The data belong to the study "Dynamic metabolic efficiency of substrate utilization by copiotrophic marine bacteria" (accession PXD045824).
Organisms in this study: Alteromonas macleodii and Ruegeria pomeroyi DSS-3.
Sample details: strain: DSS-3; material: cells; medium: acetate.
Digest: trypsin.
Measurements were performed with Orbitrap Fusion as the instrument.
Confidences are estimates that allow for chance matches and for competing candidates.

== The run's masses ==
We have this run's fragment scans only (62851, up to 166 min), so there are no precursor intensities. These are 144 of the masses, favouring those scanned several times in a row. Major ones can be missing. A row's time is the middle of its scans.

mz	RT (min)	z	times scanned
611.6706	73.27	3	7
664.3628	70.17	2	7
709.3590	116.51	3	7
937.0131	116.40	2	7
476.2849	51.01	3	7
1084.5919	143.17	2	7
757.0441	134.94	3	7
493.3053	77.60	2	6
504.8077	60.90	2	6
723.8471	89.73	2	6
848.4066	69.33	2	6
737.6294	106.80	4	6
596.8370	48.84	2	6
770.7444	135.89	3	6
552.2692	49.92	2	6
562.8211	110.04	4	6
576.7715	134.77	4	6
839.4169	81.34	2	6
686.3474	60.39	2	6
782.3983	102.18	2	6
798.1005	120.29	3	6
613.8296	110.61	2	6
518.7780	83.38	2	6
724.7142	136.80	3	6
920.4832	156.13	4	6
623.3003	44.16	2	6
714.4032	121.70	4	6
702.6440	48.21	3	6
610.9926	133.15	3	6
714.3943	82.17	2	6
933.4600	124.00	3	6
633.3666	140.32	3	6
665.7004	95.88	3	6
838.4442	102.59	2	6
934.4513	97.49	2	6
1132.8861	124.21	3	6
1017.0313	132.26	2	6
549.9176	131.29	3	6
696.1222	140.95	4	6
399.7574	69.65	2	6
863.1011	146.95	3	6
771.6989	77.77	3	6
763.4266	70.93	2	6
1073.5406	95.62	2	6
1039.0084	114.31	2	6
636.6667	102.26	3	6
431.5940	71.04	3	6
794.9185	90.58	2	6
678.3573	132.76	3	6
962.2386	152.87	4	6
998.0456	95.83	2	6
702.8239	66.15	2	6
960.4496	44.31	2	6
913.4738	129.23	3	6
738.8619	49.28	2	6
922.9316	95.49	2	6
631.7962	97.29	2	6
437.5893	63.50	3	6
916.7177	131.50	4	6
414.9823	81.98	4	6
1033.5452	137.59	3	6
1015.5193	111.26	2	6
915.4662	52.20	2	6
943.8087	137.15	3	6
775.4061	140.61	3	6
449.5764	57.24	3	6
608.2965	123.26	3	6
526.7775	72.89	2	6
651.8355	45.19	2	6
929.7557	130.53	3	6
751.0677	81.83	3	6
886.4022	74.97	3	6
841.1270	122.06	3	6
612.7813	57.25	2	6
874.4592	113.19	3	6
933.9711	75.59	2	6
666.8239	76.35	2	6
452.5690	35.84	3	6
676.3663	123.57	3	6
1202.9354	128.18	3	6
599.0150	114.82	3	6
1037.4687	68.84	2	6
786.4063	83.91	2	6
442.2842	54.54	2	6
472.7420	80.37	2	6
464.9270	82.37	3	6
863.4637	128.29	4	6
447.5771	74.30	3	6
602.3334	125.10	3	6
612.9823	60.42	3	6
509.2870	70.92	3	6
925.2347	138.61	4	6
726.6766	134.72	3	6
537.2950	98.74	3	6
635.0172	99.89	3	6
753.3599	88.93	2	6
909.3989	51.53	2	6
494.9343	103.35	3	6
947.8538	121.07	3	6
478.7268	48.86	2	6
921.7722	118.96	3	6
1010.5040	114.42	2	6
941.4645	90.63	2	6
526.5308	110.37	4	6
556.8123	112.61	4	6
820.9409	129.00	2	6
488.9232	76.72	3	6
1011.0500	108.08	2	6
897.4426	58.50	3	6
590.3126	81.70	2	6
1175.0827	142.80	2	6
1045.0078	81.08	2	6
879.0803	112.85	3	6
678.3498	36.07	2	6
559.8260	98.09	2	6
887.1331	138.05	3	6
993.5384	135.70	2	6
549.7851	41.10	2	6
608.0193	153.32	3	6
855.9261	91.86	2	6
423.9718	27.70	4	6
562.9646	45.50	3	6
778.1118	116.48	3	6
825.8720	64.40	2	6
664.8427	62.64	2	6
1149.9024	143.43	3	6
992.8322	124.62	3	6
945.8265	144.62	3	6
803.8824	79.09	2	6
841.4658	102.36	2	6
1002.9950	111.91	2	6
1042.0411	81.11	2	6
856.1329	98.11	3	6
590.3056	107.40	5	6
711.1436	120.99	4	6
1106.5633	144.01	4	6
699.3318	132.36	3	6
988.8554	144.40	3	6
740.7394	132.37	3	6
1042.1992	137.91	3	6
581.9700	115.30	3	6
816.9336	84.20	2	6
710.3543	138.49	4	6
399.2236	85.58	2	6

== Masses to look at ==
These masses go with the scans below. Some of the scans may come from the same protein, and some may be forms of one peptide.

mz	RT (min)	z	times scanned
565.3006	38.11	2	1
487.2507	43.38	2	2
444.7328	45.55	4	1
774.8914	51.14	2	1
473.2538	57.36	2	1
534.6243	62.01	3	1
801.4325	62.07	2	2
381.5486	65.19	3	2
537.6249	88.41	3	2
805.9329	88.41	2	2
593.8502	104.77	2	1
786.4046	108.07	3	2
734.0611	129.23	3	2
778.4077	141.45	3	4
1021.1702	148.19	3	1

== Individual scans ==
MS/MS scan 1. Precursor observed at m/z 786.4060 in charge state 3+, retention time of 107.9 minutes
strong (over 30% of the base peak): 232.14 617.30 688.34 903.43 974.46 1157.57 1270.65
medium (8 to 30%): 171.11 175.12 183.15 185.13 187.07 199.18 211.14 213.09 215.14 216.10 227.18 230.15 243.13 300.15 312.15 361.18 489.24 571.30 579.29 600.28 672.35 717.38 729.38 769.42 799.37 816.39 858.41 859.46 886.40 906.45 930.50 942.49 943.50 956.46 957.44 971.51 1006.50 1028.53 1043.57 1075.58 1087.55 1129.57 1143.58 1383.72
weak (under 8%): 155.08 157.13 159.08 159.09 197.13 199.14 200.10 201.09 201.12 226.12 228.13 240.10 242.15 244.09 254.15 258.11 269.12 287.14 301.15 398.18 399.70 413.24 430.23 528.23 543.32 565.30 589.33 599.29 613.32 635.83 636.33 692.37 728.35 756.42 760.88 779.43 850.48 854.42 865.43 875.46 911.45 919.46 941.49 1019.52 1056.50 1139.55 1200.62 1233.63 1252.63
Sequence: TKAELEGELGELIASQAQQEGR - 0.99
Protein: Membrane fusion protein (MFP) family protein (SPO3729, Q5LM35)
Ion assignments: y1 175.12, y2 232.14, y3 361.18, y4 489.24, y5 617.30, y6 688.34, y7 816.39, y8 903.43, y9 974.46, y10 1087.55, y11 1200.62, b2 230.15, b4 430.23, b5 543.32, b6 672.35, b7 729.38, b8 858.41, b9 971.51, b10 1028.53, b11 1157.57, b11 2+ 579.29, b12 1270.65, b12 2+ 635.83, b13 1383.72, b13 2+ 692.37, y5-H2O 599.29, y7-NH3 799.37, y7-H2O 2+ 399.70, y8-NH3 886.40, y9-H2O 956.46, y9-NH3 957.44, b11-H2O 1139.55, b12-H2O 1252.63, a11 1129.57, IA-CO internal 157.13, AS internal 159.08, LG internal 171.11, IA internal 185.13, EG internal 187.07, LI-CO internal 199.18, QA internal 200.10, AE internal 201.09, EL-CO internal 215.14, SQ internal 216.10, LI internal 227.18, QE-H2O internal 240.10, EL internal 243.13, QE internal 258.11, ASQ-H2O internal 269.12, ASQ internal 287.14, LEG internal 300.15, LGEL internal 413.24
Likely interfering peptide: PDVTDIAPEFTLPR/2 at m/z 785.91, with b2 213.09, b3 312.15, b5 528.23, y7 859.46, y8 930.50

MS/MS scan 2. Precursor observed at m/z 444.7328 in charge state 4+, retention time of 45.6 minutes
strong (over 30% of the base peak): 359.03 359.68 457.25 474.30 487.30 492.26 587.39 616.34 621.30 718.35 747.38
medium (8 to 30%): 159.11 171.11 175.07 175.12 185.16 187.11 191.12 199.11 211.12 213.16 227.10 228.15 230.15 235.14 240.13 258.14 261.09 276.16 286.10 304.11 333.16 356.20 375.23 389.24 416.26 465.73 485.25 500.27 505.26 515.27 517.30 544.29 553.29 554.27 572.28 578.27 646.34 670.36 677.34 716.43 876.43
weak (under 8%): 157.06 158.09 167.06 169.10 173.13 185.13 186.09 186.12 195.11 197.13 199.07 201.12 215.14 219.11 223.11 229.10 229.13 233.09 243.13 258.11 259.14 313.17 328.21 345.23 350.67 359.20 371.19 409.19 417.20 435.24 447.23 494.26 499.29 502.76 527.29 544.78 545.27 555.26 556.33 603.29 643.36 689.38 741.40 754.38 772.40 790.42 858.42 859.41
Sequence: ARQESVTKETEQLEK - 0.99
Protein: Membrane fusion protein (MFP) family protein (SPO3729, Q5LM35)
Ion assignments: y2 276.16, y3 389.24, y4 517.30, y5 646.34, y6 747.38, y7 876.43, y8 2+ 502.76, y9 2+ 553.29, b2 228.15, b3 356.20, b4 485.25, b5 572.28, b7 772.40, b9 2+ 515.27, y2-H2O 258.14, y4-H2O 499.29, y4-NH3 500.27, y7-H2O 858.42, y7-NH3 859.41, y8-NH3 2+ 494.26, y9-H2O 2+ 544.29, y9-NH3 2+ 544.78, b2-NH3 211.12, b5-H2O 554.27, b5-NH3 555.26, b7-H2O 754.38, b11-H2O 2+ 621.30, a3 328.21, a4 457.25, EQL internal 371.19, ESVT internal 417.20
Likely interfering peptide: AAMEAAGIR/2 at m/z 445.23, with y1 175.12, y3 345.23, y4 416.26, y5 487.30, y6 616.34

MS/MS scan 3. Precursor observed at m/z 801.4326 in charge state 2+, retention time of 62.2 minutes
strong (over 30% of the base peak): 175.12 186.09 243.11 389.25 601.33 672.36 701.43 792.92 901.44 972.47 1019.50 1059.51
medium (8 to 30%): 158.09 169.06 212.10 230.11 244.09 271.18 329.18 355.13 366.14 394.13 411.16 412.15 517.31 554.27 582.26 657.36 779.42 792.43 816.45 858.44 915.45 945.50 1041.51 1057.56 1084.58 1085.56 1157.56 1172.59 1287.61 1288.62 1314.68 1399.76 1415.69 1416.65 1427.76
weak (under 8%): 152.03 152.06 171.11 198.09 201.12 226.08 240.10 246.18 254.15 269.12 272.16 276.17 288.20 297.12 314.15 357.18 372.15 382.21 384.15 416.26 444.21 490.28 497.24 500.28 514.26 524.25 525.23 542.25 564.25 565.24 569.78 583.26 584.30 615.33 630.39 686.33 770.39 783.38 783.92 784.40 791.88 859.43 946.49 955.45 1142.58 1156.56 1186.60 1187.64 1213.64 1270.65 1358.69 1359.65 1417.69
Sequence: LGTTQREDAITQLR - 0.99
Protein: Membrane fusion protein (MFP) family protein (SPO3729, Q5LM35)
Ion assignments: y1 175.12, y2 288.20, y3 416.26, y4 517.31, y5 630.39, y6 701.43, y7 816.45, y8 945.50, y10 2+ 615.33, b2 171.11, b3 272.16, b8 901.44, b9 972.47, b10 1085.56, b11 1186.60, b13 1427.76, y1-NH3 158.09, y2-NH3 271.18, y4-NH3 500.28, y9-NH3 1084.58, b3-H2O 254.15, b9-NH3 955.45, a10 1057.56, precursor-H2O 2+ 792.43, precursor-NH3 2+ 792.92
Likely interfering peptide: GQGADLSGGGEAPDLTR/2 at m/z 800.88, with b2 186.09, b3 243.11, y2 276.17, b4 314.15, y3 389.25, b6 542.25, y5 601.33, y6 672.36, y8 858.44, y9 915.45, y11 1059.51, y12 1172.59, y13 1287.61

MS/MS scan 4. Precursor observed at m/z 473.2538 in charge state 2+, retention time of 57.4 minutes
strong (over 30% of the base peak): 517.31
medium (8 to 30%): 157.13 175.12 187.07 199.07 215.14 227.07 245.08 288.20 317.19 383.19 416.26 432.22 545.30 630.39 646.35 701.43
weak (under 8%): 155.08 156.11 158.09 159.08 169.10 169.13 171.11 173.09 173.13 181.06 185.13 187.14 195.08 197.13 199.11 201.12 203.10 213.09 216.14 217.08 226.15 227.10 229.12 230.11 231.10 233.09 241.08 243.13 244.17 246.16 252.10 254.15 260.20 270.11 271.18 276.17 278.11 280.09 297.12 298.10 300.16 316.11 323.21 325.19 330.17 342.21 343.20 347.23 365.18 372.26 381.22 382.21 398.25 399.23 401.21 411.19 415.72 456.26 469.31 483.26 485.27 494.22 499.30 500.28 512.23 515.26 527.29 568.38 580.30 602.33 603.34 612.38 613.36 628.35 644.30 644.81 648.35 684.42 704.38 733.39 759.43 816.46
Relative to scan 3, the neutral mass is about 656.36 Da lighter. The peaks in common include scan 3's y1, y2, y3, y4, y5, y6 and y7. Moved by the same mass: scan 3's b8 to 245.08 (b2 here), b9 to 316.11 (b3 here).
Sequence: EDAITQLR - 0.99
Protein: Membrane fusion protein (MFP) family protein (SPO3729, Q5LM35)
Ion assignments: y1 175.12, y2 288.20, y3 416.26, y4 517.31, y5 630.39, y6 701.43, y7 816.46, b2 245.08, b3 316.11, y1-NH3 158.09, y2-NH3 271.18, y3-H2O 398.25, y3-NH3 399.23, y4-H2O 499.30, y4-NH3 500.28, y5-H2O 612.38, y5-NH3 613.36, y6-H2O 2+ 342.21, b2-H2O 227.07, b3-H2O 298.10, b4-H2O 411.19, b5-H2O 512.23, a2 217.08, AI-CO internal 157.13, DA-CO internal 159.08, AI internal 185.13, DA internal 187.07, IT-CO internal 187.14, IT-H2O internal 197.13, IT internal 215.14, TQ internal 230.11, DAI internal 300.16, ITQ-H2O internal 325.19, ITQ internal 343.20

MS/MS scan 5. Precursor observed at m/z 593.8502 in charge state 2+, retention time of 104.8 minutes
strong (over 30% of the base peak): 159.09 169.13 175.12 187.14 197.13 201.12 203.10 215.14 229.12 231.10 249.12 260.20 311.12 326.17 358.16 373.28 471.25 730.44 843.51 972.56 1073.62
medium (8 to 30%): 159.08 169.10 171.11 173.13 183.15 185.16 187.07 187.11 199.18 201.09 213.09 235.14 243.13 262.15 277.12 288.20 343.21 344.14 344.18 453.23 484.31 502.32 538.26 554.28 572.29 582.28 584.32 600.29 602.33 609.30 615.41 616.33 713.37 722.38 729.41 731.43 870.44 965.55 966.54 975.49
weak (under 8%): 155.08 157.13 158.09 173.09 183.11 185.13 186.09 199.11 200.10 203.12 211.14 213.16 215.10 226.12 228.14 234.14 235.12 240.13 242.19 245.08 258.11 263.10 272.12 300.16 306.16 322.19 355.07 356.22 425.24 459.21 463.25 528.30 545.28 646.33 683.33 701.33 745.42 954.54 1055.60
Sequence: ITEIDIEILK - 0.99
Protein: Membrane fusion protein (MFP) family protein (SPO3729, Q5LM35)
Ion assignments: y2 260.20, y3 373.28, y4 502.32, y5 615.41, y6 730.44, y7 843.51, y8 972.56, y9 1073.62, b2 215.14, b3 344.18, b5 572.29, y2-H2O 242.19, y4-H2O 484.31, y8-H2O 954.54, y9-H2O 1055.60, y9-H2O 2+ 528.30, b2-H2O 197.13, b3-H2O 326.17, b5-H2O 554.28, a2 187.14, IEI internal 356.22, EID internal 358.16, TEID internal 459.21, EIDI internal 471.25

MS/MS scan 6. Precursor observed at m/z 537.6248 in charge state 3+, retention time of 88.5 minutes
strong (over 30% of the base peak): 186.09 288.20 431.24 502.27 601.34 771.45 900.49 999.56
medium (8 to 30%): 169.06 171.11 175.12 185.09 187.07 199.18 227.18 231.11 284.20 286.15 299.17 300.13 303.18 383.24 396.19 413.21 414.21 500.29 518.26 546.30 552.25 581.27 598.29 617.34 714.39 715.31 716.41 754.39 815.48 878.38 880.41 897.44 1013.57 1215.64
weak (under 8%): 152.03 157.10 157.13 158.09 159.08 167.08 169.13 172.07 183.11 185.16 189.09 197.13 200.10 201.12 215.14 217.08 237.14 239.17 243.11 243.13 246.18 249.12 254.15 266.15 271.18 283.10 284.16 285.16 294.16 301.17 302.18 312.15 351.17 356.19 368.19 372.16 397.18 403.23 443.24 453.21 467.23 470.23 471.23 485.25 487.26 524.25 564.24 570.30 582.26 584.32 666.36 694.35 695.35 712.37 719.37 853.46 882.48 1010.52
Sequence: GQIGNQIEGIVAQQR - 0.99
Protein: Membrane fusion protein (MFP) family protein (SPO3729, Q5LM35)
Ion assignments: y1 175.12, y2 303.18, y3 431.24, y4 502.27, y5 601.34, y5 2+ 301.17, y7 771.45, y8 900.49, y9 1013.57, b2 186.09, b3 299.17, b4 356.19, b5 470.23, b6 598.29, b9 897.44, b10 1010.52, y2-NH3 286.15, y3-NH3 414.21, y4-NH3 485.25, y5-NH3 584.32, y8-H2O 882.48, b2-NH3 169.06, b5-NH3 453.21, b6-NH3 581.27, b7-NH3 694.35, b9-NH3 880.41, a2 158.09, a3 271.18, EG-CO internal 159.08, GN internal 172.07, EG internal 187.07, AQ internal 200.10, IE-CO internal 215.14, NQ internal 243.11, IE internal 243.13, IGN internal 285.16, GNQ internal 300.13, QIGN internal 413.21
Likely interfering peptide: GIILSEPSVVAYHVK/3 at m/z 537.97, with b2 171.11, y2 246.18, b3 284.20, y3 383.24, y4 546.30, y5 617.34, y7 815.48, y9 999.56, y11 1215.64

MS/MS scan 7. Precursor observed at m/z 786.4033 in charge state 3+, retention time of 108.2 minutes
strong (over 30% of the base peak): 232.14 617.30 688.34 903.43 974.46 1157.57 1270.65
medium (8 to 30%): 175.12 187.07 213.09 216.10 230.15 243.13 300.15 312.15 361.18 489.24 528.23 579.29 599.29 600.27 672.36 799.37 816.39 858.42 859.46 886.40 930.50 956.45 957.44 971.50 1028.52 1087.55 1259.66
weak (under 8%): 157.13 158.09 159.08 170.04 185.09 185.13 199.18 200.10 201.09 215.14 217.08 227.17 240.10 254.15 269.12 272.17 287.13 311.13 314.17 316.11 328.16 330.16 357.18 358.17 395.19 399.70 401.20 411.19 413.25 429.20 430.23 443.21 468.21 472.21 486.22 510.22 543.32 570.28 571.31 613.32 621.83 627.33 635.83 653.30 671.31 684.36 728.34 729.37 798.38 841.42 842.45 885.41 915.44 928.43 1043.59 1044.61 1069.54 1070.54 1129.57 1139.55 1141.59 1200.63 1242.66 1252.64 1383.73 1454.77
The same precursor as scan 1 and at about the same time. Recurring here: that scan's y4, y5, y6, y7, y8, y9, y10 and y11.
Sequence: TKAELEGELGELIASQAQQEGR - 0.99
Protein: Membrane fusion protein (MFP) family protein (SPO3729, Q5LM35)
Ion assignments: y1 175.12, y2 232.14, y3 361.18, y4 489.24, y5 617.30, y6 688.34, y7 816.39, y8 903.43, y9 974.46, y10 1087.55, y11 1200.63, b2 230.15, b4 430.23, b5 543.32, b6 672.36, b7 729.37, b8 858.42, b9 971.50, b10 1028.52, b11 1157.57, b11 2+ 579.29, b12 1270.65, b12 2+ 635.83, b13 1383.73, b14 1454.77, y1-NH3 158.09, y4-NH3 472.21, y5-H2O 599.29, y5-NH3 600.27, y6-NH3 671.31, y7-H2O 798.38, y7-NH3 799.37, y7-H2O 2+ 399.70, y8-H2O 885.41, y8-NH3 886.40, y8-H2O 2+ 443.21, y9-H2O 956.45, y9-NH3 957.44, y10-H2O 1069.54, b11-H2O 1139.55, b11-H2O 2+ 570.28, b12-H2O 1252.64, a11 1129.57, a12 1242.66, IA-CO internal 157.13, AS internal 159.08, IA internal 185.13, EG internal 187.07, LI-CO internal 199.18, QA internal 200.10, AE internal 201.09, EL-CO internal 215.14, SQ internal 216.10, LI internal 227.17, EL internal 243.13, ASQ-H2O internal 269.12, ASQ internal 287.13, LEG internal 300.15, AEL internal 314.17, EGE internal 316.11, QAQ internal 328.16, GELG internal 357.18, ASQA internal 358.17, ELEG internal 429.20
Likely interfering peptide: PDVTDIAPEFTLPR/2 at m/z 785.91, with b2 213.09, b3 312.15, b5 528.23, y7 859.46, y8 930.50, y9 1043.59, y11 1259.66

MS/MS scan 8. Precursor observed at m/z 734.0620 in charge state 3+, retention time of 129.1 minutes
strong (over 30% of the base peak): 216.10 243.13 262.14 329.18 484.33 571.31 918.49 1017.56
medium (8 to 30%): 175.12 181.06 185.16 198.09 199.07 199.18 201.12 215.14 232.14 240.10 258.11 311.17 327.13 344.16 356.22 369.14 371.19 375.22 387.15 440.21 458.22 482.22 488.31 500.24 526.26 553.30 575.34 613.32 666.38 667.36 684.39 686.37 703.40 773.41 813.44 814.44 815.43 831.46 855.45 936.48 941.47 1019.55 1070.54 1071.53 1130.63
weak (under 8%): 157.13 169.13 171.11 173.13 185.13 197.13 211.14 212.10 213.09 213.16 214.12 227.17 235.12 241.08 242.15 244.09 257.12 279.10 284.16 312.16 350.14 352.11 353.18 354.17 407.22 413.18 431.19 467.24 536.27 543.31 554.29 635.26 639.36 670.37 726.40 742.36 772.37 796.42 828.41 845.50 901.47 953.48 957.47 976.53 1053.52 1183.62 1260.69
Sequence: SQLELIEQELVSQQSLLDK - 0.99
Protein: Membrane fusion protein (MFP) family protein (SPO3729, Q5LM35)
Ion assignments: y2 262.14, y3 375.22, y4 488.31, y5 575.34, y6 703.40, y7 831.46, y8 918.49, y9 1017.56, y10 1130.63, y14 2+ 815.43, b2 216.10, b3 329.18, b4 458.22, b5 571.31, b6 684.39, b7 813.44, b9 1070.54, b10 1183.62, y6-NH3 686.37, y7-NH3 814.44, y7-H2O 2+ 407.22, y8-NH3 901.47, b2-H2O 198.09, b2-NH3 199.07, b3-H2O 311.17, b3-NH3 312.16, b4-H2O 440.21, b5-H2O 553.30, b6-H2O 666.38, b6-NH3 667.36, a5 543.31, SL-CO internal 173.13, LV-CO internal 185.16, LI-CO internal 199.18, SL internal 201.12, LV internal 213.16, LE-CO internal 215.14, LI internal 227.17, EQ-H2O internal 240.10, QL internal 242.15, LE internal 243.13, QQ internal 257.12, EQ internal 258.11, SQQ internal 344.16, QLE-H2O internal 353.18, LEL internal 356.22, EQE-H2O internal 369.14, QLE internal 371.19, EQE internal 387.15, SQQS internal 431.19, IEQE internal 500.24

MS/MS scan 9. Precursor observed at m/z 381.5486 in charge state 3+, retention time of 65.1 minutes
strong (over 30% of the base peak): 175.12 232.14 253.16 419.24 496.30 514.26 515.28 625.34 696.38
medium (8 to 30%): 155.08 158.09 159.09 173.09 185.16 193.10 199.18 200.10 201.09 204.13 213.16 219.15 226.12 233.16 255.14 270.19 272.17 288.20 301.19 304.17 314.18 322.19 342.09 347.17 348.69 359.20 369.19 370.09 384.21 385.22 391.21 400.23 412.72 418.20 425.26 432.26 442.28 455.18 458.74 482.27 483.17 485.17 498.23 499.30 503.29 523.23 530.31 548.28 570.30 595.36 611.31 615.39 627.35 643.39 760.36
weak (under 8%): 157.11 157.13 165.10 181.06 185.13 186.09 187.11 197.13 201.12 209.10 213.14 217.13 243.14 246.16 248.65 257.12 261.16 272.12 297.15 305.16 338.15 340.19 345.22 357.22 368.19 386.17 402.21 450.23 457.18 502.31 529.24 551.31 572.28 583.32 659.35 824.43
Sequence: LLRPDEPFR - 0.99
Protein: DNA-binding protein, putative (SPO2581, Q5LQB2)
Ion assignments: y1 175.12, y2 322.19, y3 419.24, y4 548.28, y6 760.36, y7 2+ 458.74, y8 2+ 515.28, b5 595.36, y1-H2O 157.11, y1-NH3 158.09, y2-NH3 305.16, y3-NH3 402.21, y7-NH3 2+ 450.23, a2 199.18, RPD internal 369.19, LRPD internal 482.27, RPDE internal 498.23

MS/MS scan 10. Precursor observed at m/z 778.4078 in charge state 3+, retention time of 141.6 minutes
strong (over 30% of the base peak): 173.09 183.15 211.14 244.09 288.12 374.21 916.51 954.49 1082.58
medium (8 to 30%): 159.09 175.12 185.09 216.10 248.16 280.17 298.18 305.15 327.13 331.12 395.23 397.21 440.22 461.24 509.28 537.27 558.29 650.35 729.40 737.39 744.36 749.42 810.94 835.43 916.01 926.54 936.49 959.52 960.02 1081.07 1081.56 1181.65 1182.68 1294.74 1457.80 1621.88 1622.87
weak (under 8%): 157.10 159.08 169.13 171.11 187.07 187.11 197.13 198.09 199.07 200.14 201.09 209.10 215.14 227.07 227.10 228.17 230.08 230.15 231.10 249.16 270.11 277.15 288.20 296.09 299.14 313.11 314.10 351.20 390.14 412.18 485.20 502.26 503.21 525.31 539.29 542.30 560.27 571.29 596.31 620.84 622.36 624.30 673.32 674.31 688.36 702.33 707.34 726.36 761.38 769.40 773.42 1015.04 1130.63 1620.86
Sequence: TADQSPIYYLVKPLADYFTK - 0.99
Protein: Membrane fusion protein (MFP) family protein (SPO3729, Q5LM35)
Ion assignments: y2 248.16, y3 395.23, y4 558.29, y5 673.32, y6 744.36, y8 954.49, y9 1082.58, y10 1181.65, y11 1294.74, y12 1457.80, y12 2+ 729.40, y13 1620.86, y13 2+ 810.94, y15 2+ 916.01, y16 2+ 959.52, y18 2+ 1081.07, b2 173.09, b3 288.12, b5 503.21, y2-H2O 230.15, y8-H2O 936.49, y17-NH3 2+ 1015.04, b3-H2O 270.11, b5-H2O 485.20, SP-CO internal 157.10, AD-CO internal 159.08, PI-CO internal 183.15, SP internal 185.09, AD internal 187.07, QS-H2O internal 198.09, PI internal 211.14, QS internal 216.10, VK internal 228.17, DQ internal 244.09, IY-CO internal 249.16, IY internal 277.15, SPI-H2O internal 280.17, SPI internal 298.18, YY-CO internal 299.14, DQS-H2O internal 313.11, YY internal 327.13, DQS internal 331.12, PIY internal 374.21, PLAD internal 397.21, YFT internal 412.18, IYY internal 440.22, SPIY internal 461.24, PIYY internal 537.27, YYLV internal 539.29, PLADY internal 560.27, PIYYL internal 650.35, PLADYF internal 707.34, PIYYLV internal 749.42, y15 2+ 13C 916.51, y16 2+ 13C 960.02

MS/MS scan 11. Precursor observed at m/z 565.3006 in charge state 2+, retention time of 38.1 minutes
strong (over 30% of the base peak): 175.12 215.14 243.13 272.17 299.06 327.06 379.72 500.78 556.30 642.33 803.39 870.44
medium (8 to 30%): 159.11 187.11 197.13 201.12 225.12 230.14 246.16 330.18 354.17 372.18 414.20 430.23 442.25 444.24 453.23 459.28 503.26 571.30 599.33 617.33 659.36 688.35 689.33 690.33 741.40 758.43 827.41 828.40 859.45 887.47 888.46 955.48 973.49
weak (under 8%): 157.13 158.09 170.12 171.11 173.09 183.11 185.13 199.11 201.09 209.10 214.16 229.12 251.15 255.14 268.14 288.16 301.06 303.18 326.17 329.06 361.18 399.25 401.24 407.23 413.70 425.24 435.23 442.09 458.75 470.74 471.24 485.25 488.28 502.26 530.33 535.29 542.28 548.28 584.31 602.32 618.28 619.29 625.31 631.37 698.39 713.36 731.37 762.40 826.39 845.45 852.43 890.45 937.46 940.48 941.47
Sequence: ELEVAEQRR - 0.98
Protein: Membrane fusion protein (MFP) family protein (SPO3729, Q5LM35)
Ion assignments: y1 175.12, y3 459.28, y5 659.36, y5 2+ 330.18, y6 758.43, y6 2+ 379.72, y7 887.47, y7 2+ 444.24, y8 2+ 500.78, b2 243.13, b3 372.18, b4 471.24, b5 542.28, b8 955.48, y1-NH3 158.09, y3-NH3 442.25, y4-NH3 571.30, y5-NH3 642.33, y6-NH3 741.40, y7-NH3 870.44, y7-H2O 2+ 435.23, b2-H2O 225.12, b3-H2O 354.17, b4-H2O 453.23, a2 215.14, precursor-H2O 2+ 556.30, VA internal 171.11, AE-CO internal 173.09, AE internal 201.09, EV-CO internal 201.12, EV internal 229.12, AEQR internal 485.25

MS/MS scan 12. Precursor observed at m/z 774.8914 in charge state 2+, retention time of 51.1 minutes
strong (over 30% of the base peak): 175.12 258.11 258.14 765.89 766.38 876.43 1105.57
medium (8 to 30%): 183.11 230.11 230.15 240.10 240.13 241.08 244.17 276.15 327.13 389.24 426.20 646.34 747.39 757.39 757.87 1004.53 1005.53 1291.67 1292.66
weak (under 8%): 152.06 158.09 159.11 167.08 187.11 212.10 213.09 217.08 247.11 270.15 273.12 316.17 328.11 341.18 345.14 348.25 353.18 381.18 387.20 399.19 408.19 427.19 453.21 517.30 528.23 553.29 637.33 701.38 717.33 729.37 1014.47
Against scan 2, the neutral mass is about 227.13 Da lighter. The peaks in common include scan 2's y2, y3, y4, y5, y6, y7 and y9 2+. Shifted by that mass: that scan's b4 to 258.11 (b2 here), b5 to 345.14 (b3 here).
Sequence: QESVTKETEQLEK - 0.99
Protein: Membrane fusion protein (MFP) family protein (SPO3729, Q5LM35)
Ion assignments: y2 276.15, y3 389.24, y4 517.30, y5 646.34, y6 747.39, y7 876.43, y8 1004.53, y9 1105.57, y9 2+ 553.29, y11 1291.67, b2 258.11, b3 345.14, y2-H2O 258.14, y6-H2O 729.37, y11-H2O 2+ 637.33, b2-H2O 240.10, b2-NH3 241.08, b3-H2O 327.13, b3-NH3 328.11, b4-H2O 426.20, b4-NH3 427.19, b5-NH3 528.23, b9-H2O 1014.47, a2 230.11, precursor-H2O 2+ 765.89, precursor-NH3 2+ 766.38, SV-CO internal 159.11, SV internal 187.11, ES internal 217.08, TK internal 230.15, y8 13C 1005.53

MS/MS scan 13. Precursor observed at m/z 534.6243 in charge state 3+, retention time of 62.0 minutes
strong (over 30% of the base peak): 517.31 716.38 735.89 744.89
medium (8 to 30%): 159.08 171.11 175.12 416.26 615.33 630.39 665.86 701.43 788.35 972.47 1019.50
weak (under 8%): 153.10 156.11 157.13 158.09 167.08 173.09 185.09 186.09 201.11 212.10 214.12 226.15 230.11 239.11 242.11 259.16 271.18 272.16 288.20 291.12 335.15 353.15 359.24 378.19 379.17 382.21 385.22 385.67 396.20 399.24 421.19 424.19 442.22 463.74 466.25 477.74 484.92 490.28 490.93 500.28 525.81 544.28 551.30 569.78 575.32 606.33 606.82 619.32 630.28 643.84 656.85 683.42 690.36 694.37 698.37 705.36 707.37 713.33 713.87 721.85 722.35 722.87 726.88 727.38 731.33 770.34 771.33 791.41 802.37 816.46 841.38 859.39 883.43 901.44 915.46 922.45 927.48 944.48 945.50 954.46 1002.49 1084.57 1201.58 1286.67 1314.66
Same neutral mass as scan 3, in a different charge state and at about the same time. The peaks in common include that scan's y2, y3, y4, y5, y6, y7, y8 and y10 2+.
Sequence: LGTTQREDAITQLR - 0.99
Protein: Membrane fusion protein (MFP) family protein (SPO3729, Q5LM35)
Ion assignments: y1 175.12, y2 288.20, y3 416.26, y4 517.31, y4 2+ 259.16, y5 630.39, y6 701.43, y7 816.46, y8 945.50, y9 2+ 551.30, y10 2+ 615.33, y11 2+ 665.86, y12 2+ 716.38, y13 2+ 744.89, b2 171.11, b3 272.16, b8 901.44, b9 972.47, b12 1314.66, y1-NH3 158.09, y2-NH3 271.18, y3-NH3 399.24, y4-NH3 500.28, y6-H2O 683.42, y8-H2O 927.48, y9-NH3 1084.57, y10-H2O 2+ 606.33, y10-NH3 2+ 606.82, y11-H2O 2+ 656.85, y12-H2O 2+ 707.37, y13-H2O 2+ 735.89, b2-H2O 153.10, b8-H2O 883.43, b8-H2O 2+ 442.22, b9-H2O 954.46, b9-H2O 2+ 477.74, a9 944.48, a12 1286.67, GT internal 159.08, TQ-H2O internal 212.10, TQ internal 230.11

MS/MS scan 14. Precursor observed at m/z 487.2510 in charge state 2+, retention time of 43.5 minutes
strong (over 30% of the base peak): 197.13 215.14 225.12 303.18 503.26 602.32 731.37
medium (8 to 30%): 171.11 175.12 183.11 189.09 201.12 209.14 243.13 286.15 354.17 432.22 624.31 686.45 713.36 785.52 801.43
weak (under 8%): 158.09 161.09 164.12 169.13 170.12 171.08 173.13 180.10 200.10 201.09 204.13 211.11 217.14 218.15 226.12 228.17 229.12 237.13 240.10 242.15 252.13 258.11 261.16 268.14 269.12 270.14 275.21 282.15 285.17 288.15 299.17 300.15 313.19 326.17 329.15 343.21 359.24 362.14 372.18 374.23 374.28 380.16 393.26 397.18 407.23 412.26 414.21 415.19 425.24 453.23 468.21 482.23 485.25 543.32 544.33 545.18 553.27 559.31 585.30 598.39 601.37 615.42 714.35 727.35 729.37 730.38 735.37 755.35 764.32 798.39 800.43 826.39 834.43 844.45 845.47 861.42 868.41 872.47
Compared with scan 11, this peptide measures about 156.10 Da lighter. The peaks in common include that scan's b2, b3 and y1. Moved by the same mass, divided by the ion's charge: that scan's y3 to 303.18 (y2 here), y5 to 503.26 (y4 here), y5 2+ to 252.13 (y4 2+ here), y6 to 602.32 (y5 here), y7 to 731.37 (y6 here).
Sequence: ELEVAEQR - 0.99
Protein: Membrane fusion protein (MFP) family protein (SPO3729, Q5LM35)
Ion assignments: y1 175.12, y2 303.18, y3 432.22, y4 503.26, y4 2+ 252.13, y5 602.32, y6 731.37, y7 844.45, b2 243.13, b3 372.18, y1-NH3 158.09, y2-H2O 285.17, y2-NH3 286.15, y3-H2O 414.21, y3-NH3 415.19, y4-H2O 485.25, y5-NH3 585.30, y6-H2O 713.36, b2-H2O 225.12, b3-H2O 354.17, b4-H2O 453.23, a2 215.14, AE internal 201.09, EV-CO internal 201.12, EV-H2O internal 211.11, EV internal 229.12, EQ-H2O internal 240.10, EQ internal 258.11, EVA-H2O internal 282.15, EVA internal 300.15, AEQ internal 329.15
Likely interfering peptide: VAAGESLPAR/2 at m/z 485.77, with b2 171.11, b3 242.15, b4 299.17, y3 343.21, y5 543.32, y8 800.43

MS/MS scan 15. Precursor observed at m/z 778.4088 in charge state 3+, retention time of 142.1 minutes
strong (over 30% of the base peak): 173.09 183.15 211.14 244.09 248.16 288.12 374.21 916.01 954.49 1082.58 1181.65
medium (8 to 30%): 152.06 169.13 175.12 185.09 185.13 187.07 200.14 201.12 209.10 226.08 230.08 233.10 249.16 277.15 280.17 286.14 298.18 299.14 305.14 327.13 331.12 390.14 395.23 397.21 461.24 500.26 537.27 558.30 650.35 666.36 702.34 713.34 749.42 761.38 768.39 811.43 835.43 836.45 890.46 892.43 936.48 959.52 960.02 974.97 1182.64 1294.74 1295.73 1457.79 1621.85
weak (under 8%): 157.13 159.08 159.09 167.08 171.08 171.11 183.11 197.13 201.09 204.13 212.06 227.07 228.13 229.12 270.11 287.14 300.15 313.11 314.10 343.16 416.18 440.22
Same precursor as scan 10. Shared peaks include that scan's y4, y8, y9, y10, y11, y12, y15 2+ and y16 2+.
Sequence: TADQSPIYYLVKPLADYFTK - 0.99
Protein: Membrane fusion protein (MFP) family protein (SPO3729, Q5LM35)
Ion assignments: y2 248.16, y3 395.23, y4 558.30, y8 954.49, y9 1082.58, y10 1181.65, y11 1294.74, y12 1457.79, y15 2+ 916.01, y16 2+ 959.52, b2 173.09, b3 288.12, b4 416.18, b7 713.34, y8-H2O 936.48, b3-H2O 270.11, SPI-H2O internal 280.17, SPI internal 298.18, LAD internal 300.15, DQS-H2O internal 313.11, DQS internal 331.12, PIY internal 374.21, PLAD internal 397.21, IYY internal 440.22, SPIY internal 461.24, PIYY internal 537.27, PIYYL internal 650.35, PIYYLV internal 749.42

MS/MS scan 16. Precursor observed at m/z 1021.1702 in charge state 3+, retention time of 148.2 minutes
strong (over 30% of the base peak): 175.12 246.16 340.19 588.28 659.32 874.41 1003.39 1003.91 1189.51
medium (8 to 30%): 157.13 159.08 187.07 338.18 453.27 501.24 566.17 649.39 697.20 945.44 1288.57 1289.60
Sequence: LTPELIGTVMQVSADAFVDEASQASYYR - 0.90
Protein: Membrane fusion protein (MFP) family protein (SPO3729, Q5LM35)
Ion assignments: y1 175.12, y2 338.18, y3 501.24, y4 588.28, y5 659.32, y7 874.41, y8 945.44, y10 1189.51, y11 1288.57, b6-H2O 649.39, GT internal 159.08, AD internal 187.07, PEL internal 340.19, PELI internal 453.27

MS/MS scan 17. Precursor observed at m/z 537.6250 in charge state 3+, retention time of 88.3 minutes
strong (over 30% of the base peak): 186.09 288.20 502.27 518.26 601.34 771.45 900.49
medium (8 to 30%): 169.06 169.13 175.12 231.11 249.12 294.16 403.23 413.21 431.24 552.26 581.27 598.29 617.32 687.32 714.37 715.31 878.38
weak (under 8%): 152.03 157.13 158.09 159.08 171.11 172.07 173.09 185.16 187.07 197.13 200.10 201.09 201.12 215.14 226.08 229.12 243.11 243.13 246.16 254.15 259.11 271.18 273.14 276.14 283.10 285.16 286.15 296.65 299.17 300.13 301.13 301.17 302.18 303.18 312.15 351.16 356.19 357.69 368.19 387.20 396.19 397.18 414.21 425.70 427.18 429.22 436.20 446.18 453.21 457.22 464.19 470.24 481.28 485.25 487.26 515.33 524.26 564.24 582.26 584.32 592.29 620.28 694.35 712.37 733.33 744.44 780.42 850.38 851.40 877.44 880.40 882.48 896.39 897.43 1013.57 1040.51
The same precursor as scan 6 and at about the same time. The peaks in common include scan 6's y2, y3, y4, y5, y5 2+, y7, y8 and y9.
Sequence: GQIGNQIEGIVAQQR - 0.99
Protein: Membrane fusion protein (MFP) family protein (SPO3729, Q5LM35)
Ion assignments: y1 175.12, y2 303.18, y3 431.24, y4 502.27, y5 601.34, y5 2+ 301.17, y7 771.45, y8 900.49, y9 1013.57, b2 186.09, b3 299.17, b4 356.19, b5 470.24, b6 598.29, b9 897.43, y2-NH3 286.15, y3-NH3 414.21, y4-NH3 485.25, y5-NH3 584.32, y8-H2O 882.48, b2-NH3 169.06, b5-NH3 453.21, b6-NH3 581.27, b7-NH3 694.35, a2 158.09, a3 271.18, IGN internal 285.16, QIGN internal 413.21
Likely interfering peptide: EFGVHYYPVDDIR/3 at m/z 537.26, with y2 288.20, y3 403.23, y4 518.26, y5 617.32, y6 714.37, b6 733.33, y7 877.44, y8 1040.51

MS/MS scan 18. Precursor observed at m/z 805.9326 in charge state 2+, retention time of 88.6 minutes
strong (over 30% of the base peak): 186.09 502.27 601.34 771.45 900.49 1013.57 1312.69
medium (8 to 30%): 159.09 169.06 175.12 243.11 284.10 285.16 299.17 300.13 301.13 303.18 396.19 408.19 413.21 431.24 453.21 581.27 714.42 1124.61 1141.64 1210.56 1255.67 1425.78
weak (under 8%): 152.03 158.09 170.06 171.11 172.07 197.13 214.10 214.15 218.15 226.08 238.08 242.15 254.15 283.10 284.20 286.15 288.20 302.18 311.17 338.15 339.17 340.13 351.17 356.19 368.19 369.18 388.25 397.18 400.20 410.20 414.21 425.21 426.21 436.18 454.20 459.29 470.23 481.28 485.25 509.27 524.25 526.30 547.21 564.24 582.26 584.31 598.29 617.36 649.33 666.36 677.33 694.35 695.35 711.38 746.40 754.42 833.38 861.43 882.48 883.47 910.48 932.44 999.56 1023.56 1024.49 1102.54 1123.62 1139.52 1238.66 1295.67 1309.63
Same neutral mass as scan 6, at another charge and at about the same time. Recurring here: that scan's y1, y2, y3, y4, y5, y7, y8 and y9.
Sequence: GQIGNQIEGIVAQQR - 0.99
Protein: Membrane fusion protein (MFP) family protein (SPO3729, Q5LM35)
Ion assignments: y1 175.12, y2 303.18, y3 431.24, y4 502.27, y5 601.34, y6 714.42, y7 771.45, y8 900.49, y9 1013.57, y10 1141.64, y11 1255.67, y12 1312.69, y13 1425.78, b2 186.09, b3 299.17, b4 356.19, b5 470.23, b6 598.29, b7 711.38, y2-NH3 286.15, y3-NH3 414.21, y4-NH3 485.25, y5-NH3 584.31, y7-NH3 754.42, y8-H2O 882.48, y10-H2O 1123.62, y10-NH3 1124.61, y11-NH3 1238.66, y12-NH3 1295.67, b2-NH3 169.06, b4-NH3 339.17, b5-NH3 453.21, b6-NH3 581.27, b7-NH3 694.35, a2 158.09, IG internal 171.11, GN internal 172.07, QI-CO internal 214.15, QI internal 242.15, NQ internal 243.11, IVA internal 284.20, IGN internal 285.16, GNQ internal 300.13, QIGN internal 413.21
Likely interfering peptide: WNVADYDESAAGIAK/2 at m/z 805.38, with y2 218.15, b2 301.13, y4 388.25, b3 400.20, y5 459.29, y7 617.36, y8 746.40, y9 861.43, y10 1024.49, y11 1139.52, y12 1210.56, y13 1309.63

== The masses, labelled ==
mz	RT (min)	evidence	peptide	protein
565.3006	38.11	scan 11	ELEVAEQRR	Membrane fusion protein (MFP) family protein (Q5LM35)
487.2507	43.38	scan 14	ELEVAEQR	Membrane fusion protein (MFP) family protein (Q5LM35)
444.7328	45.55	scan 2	ARQESVTKETEQLEK	Membrane fusion protein (MFP) family protein (Q5LM35)
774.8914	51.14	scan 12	QESVTKETEQLEK	Membrane fusion protein (MFP) family protein (Q5LM35)
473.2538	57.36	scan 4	EDAITQLR	Membrane fusion protein (MFP) family protein (Q5LM35)
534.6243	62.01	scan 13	LGTTQREDAITQLR	Membrane fusion protein (MFP) family protein (Q5LM35)
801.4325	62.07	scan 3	LGTTQREDAITQLR	Membrane fusion protein (MFP) family protein (Q5LM35)
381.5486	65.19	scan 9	LLRPDEPFR	DNA-binding protein, putative (Q5LQB2)
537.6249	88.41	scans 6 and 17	GQIGNQIEGIVAQQR	Membrane fusion protein (MFP) family protein (Q5LM35)
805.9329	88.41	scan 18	GQIGNQIEGIVAQQR	Membrane fusion protein (MFP) family protein (Q5LM35)
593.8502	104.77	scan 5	ITEIDIEILK	Membrane fusion protein (MFP) family protein (Q5LM35)
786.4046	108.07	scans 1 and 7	TKAELEGELGELIASQAQQEGR	Membrane fusion protein (MFP) family protein (Q5LM35)
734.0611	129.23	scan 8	SQLELIEQELVSQQSLLDK	Membrane fusion protein (MFP) family protein (Q5LM35)
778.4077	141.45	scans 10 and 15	TADQSPIYYLVKPLADYFTK	Membrane fusion protein (MFP) family protein (Q5LM35)
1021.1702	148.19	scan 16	LTPELIGTVMQVSADAFVDEASQASYYR	Membrane fusion protein (MFP) family protein (Q5LM35)

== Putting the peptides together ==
- Scans 1, 2, 3, 4, 5, 6, 7, 8, 10, 11, 12, 13, 14, 15, 16, 17 and 18: 12 peptides of Membrane fusion protein (MFP) family protein (SPO3729, Q5LM35). These scans cover residues 147-161, 164-178, 182-200, 214-259, 265-273, 351-378 and 409-428 of its 433 residues.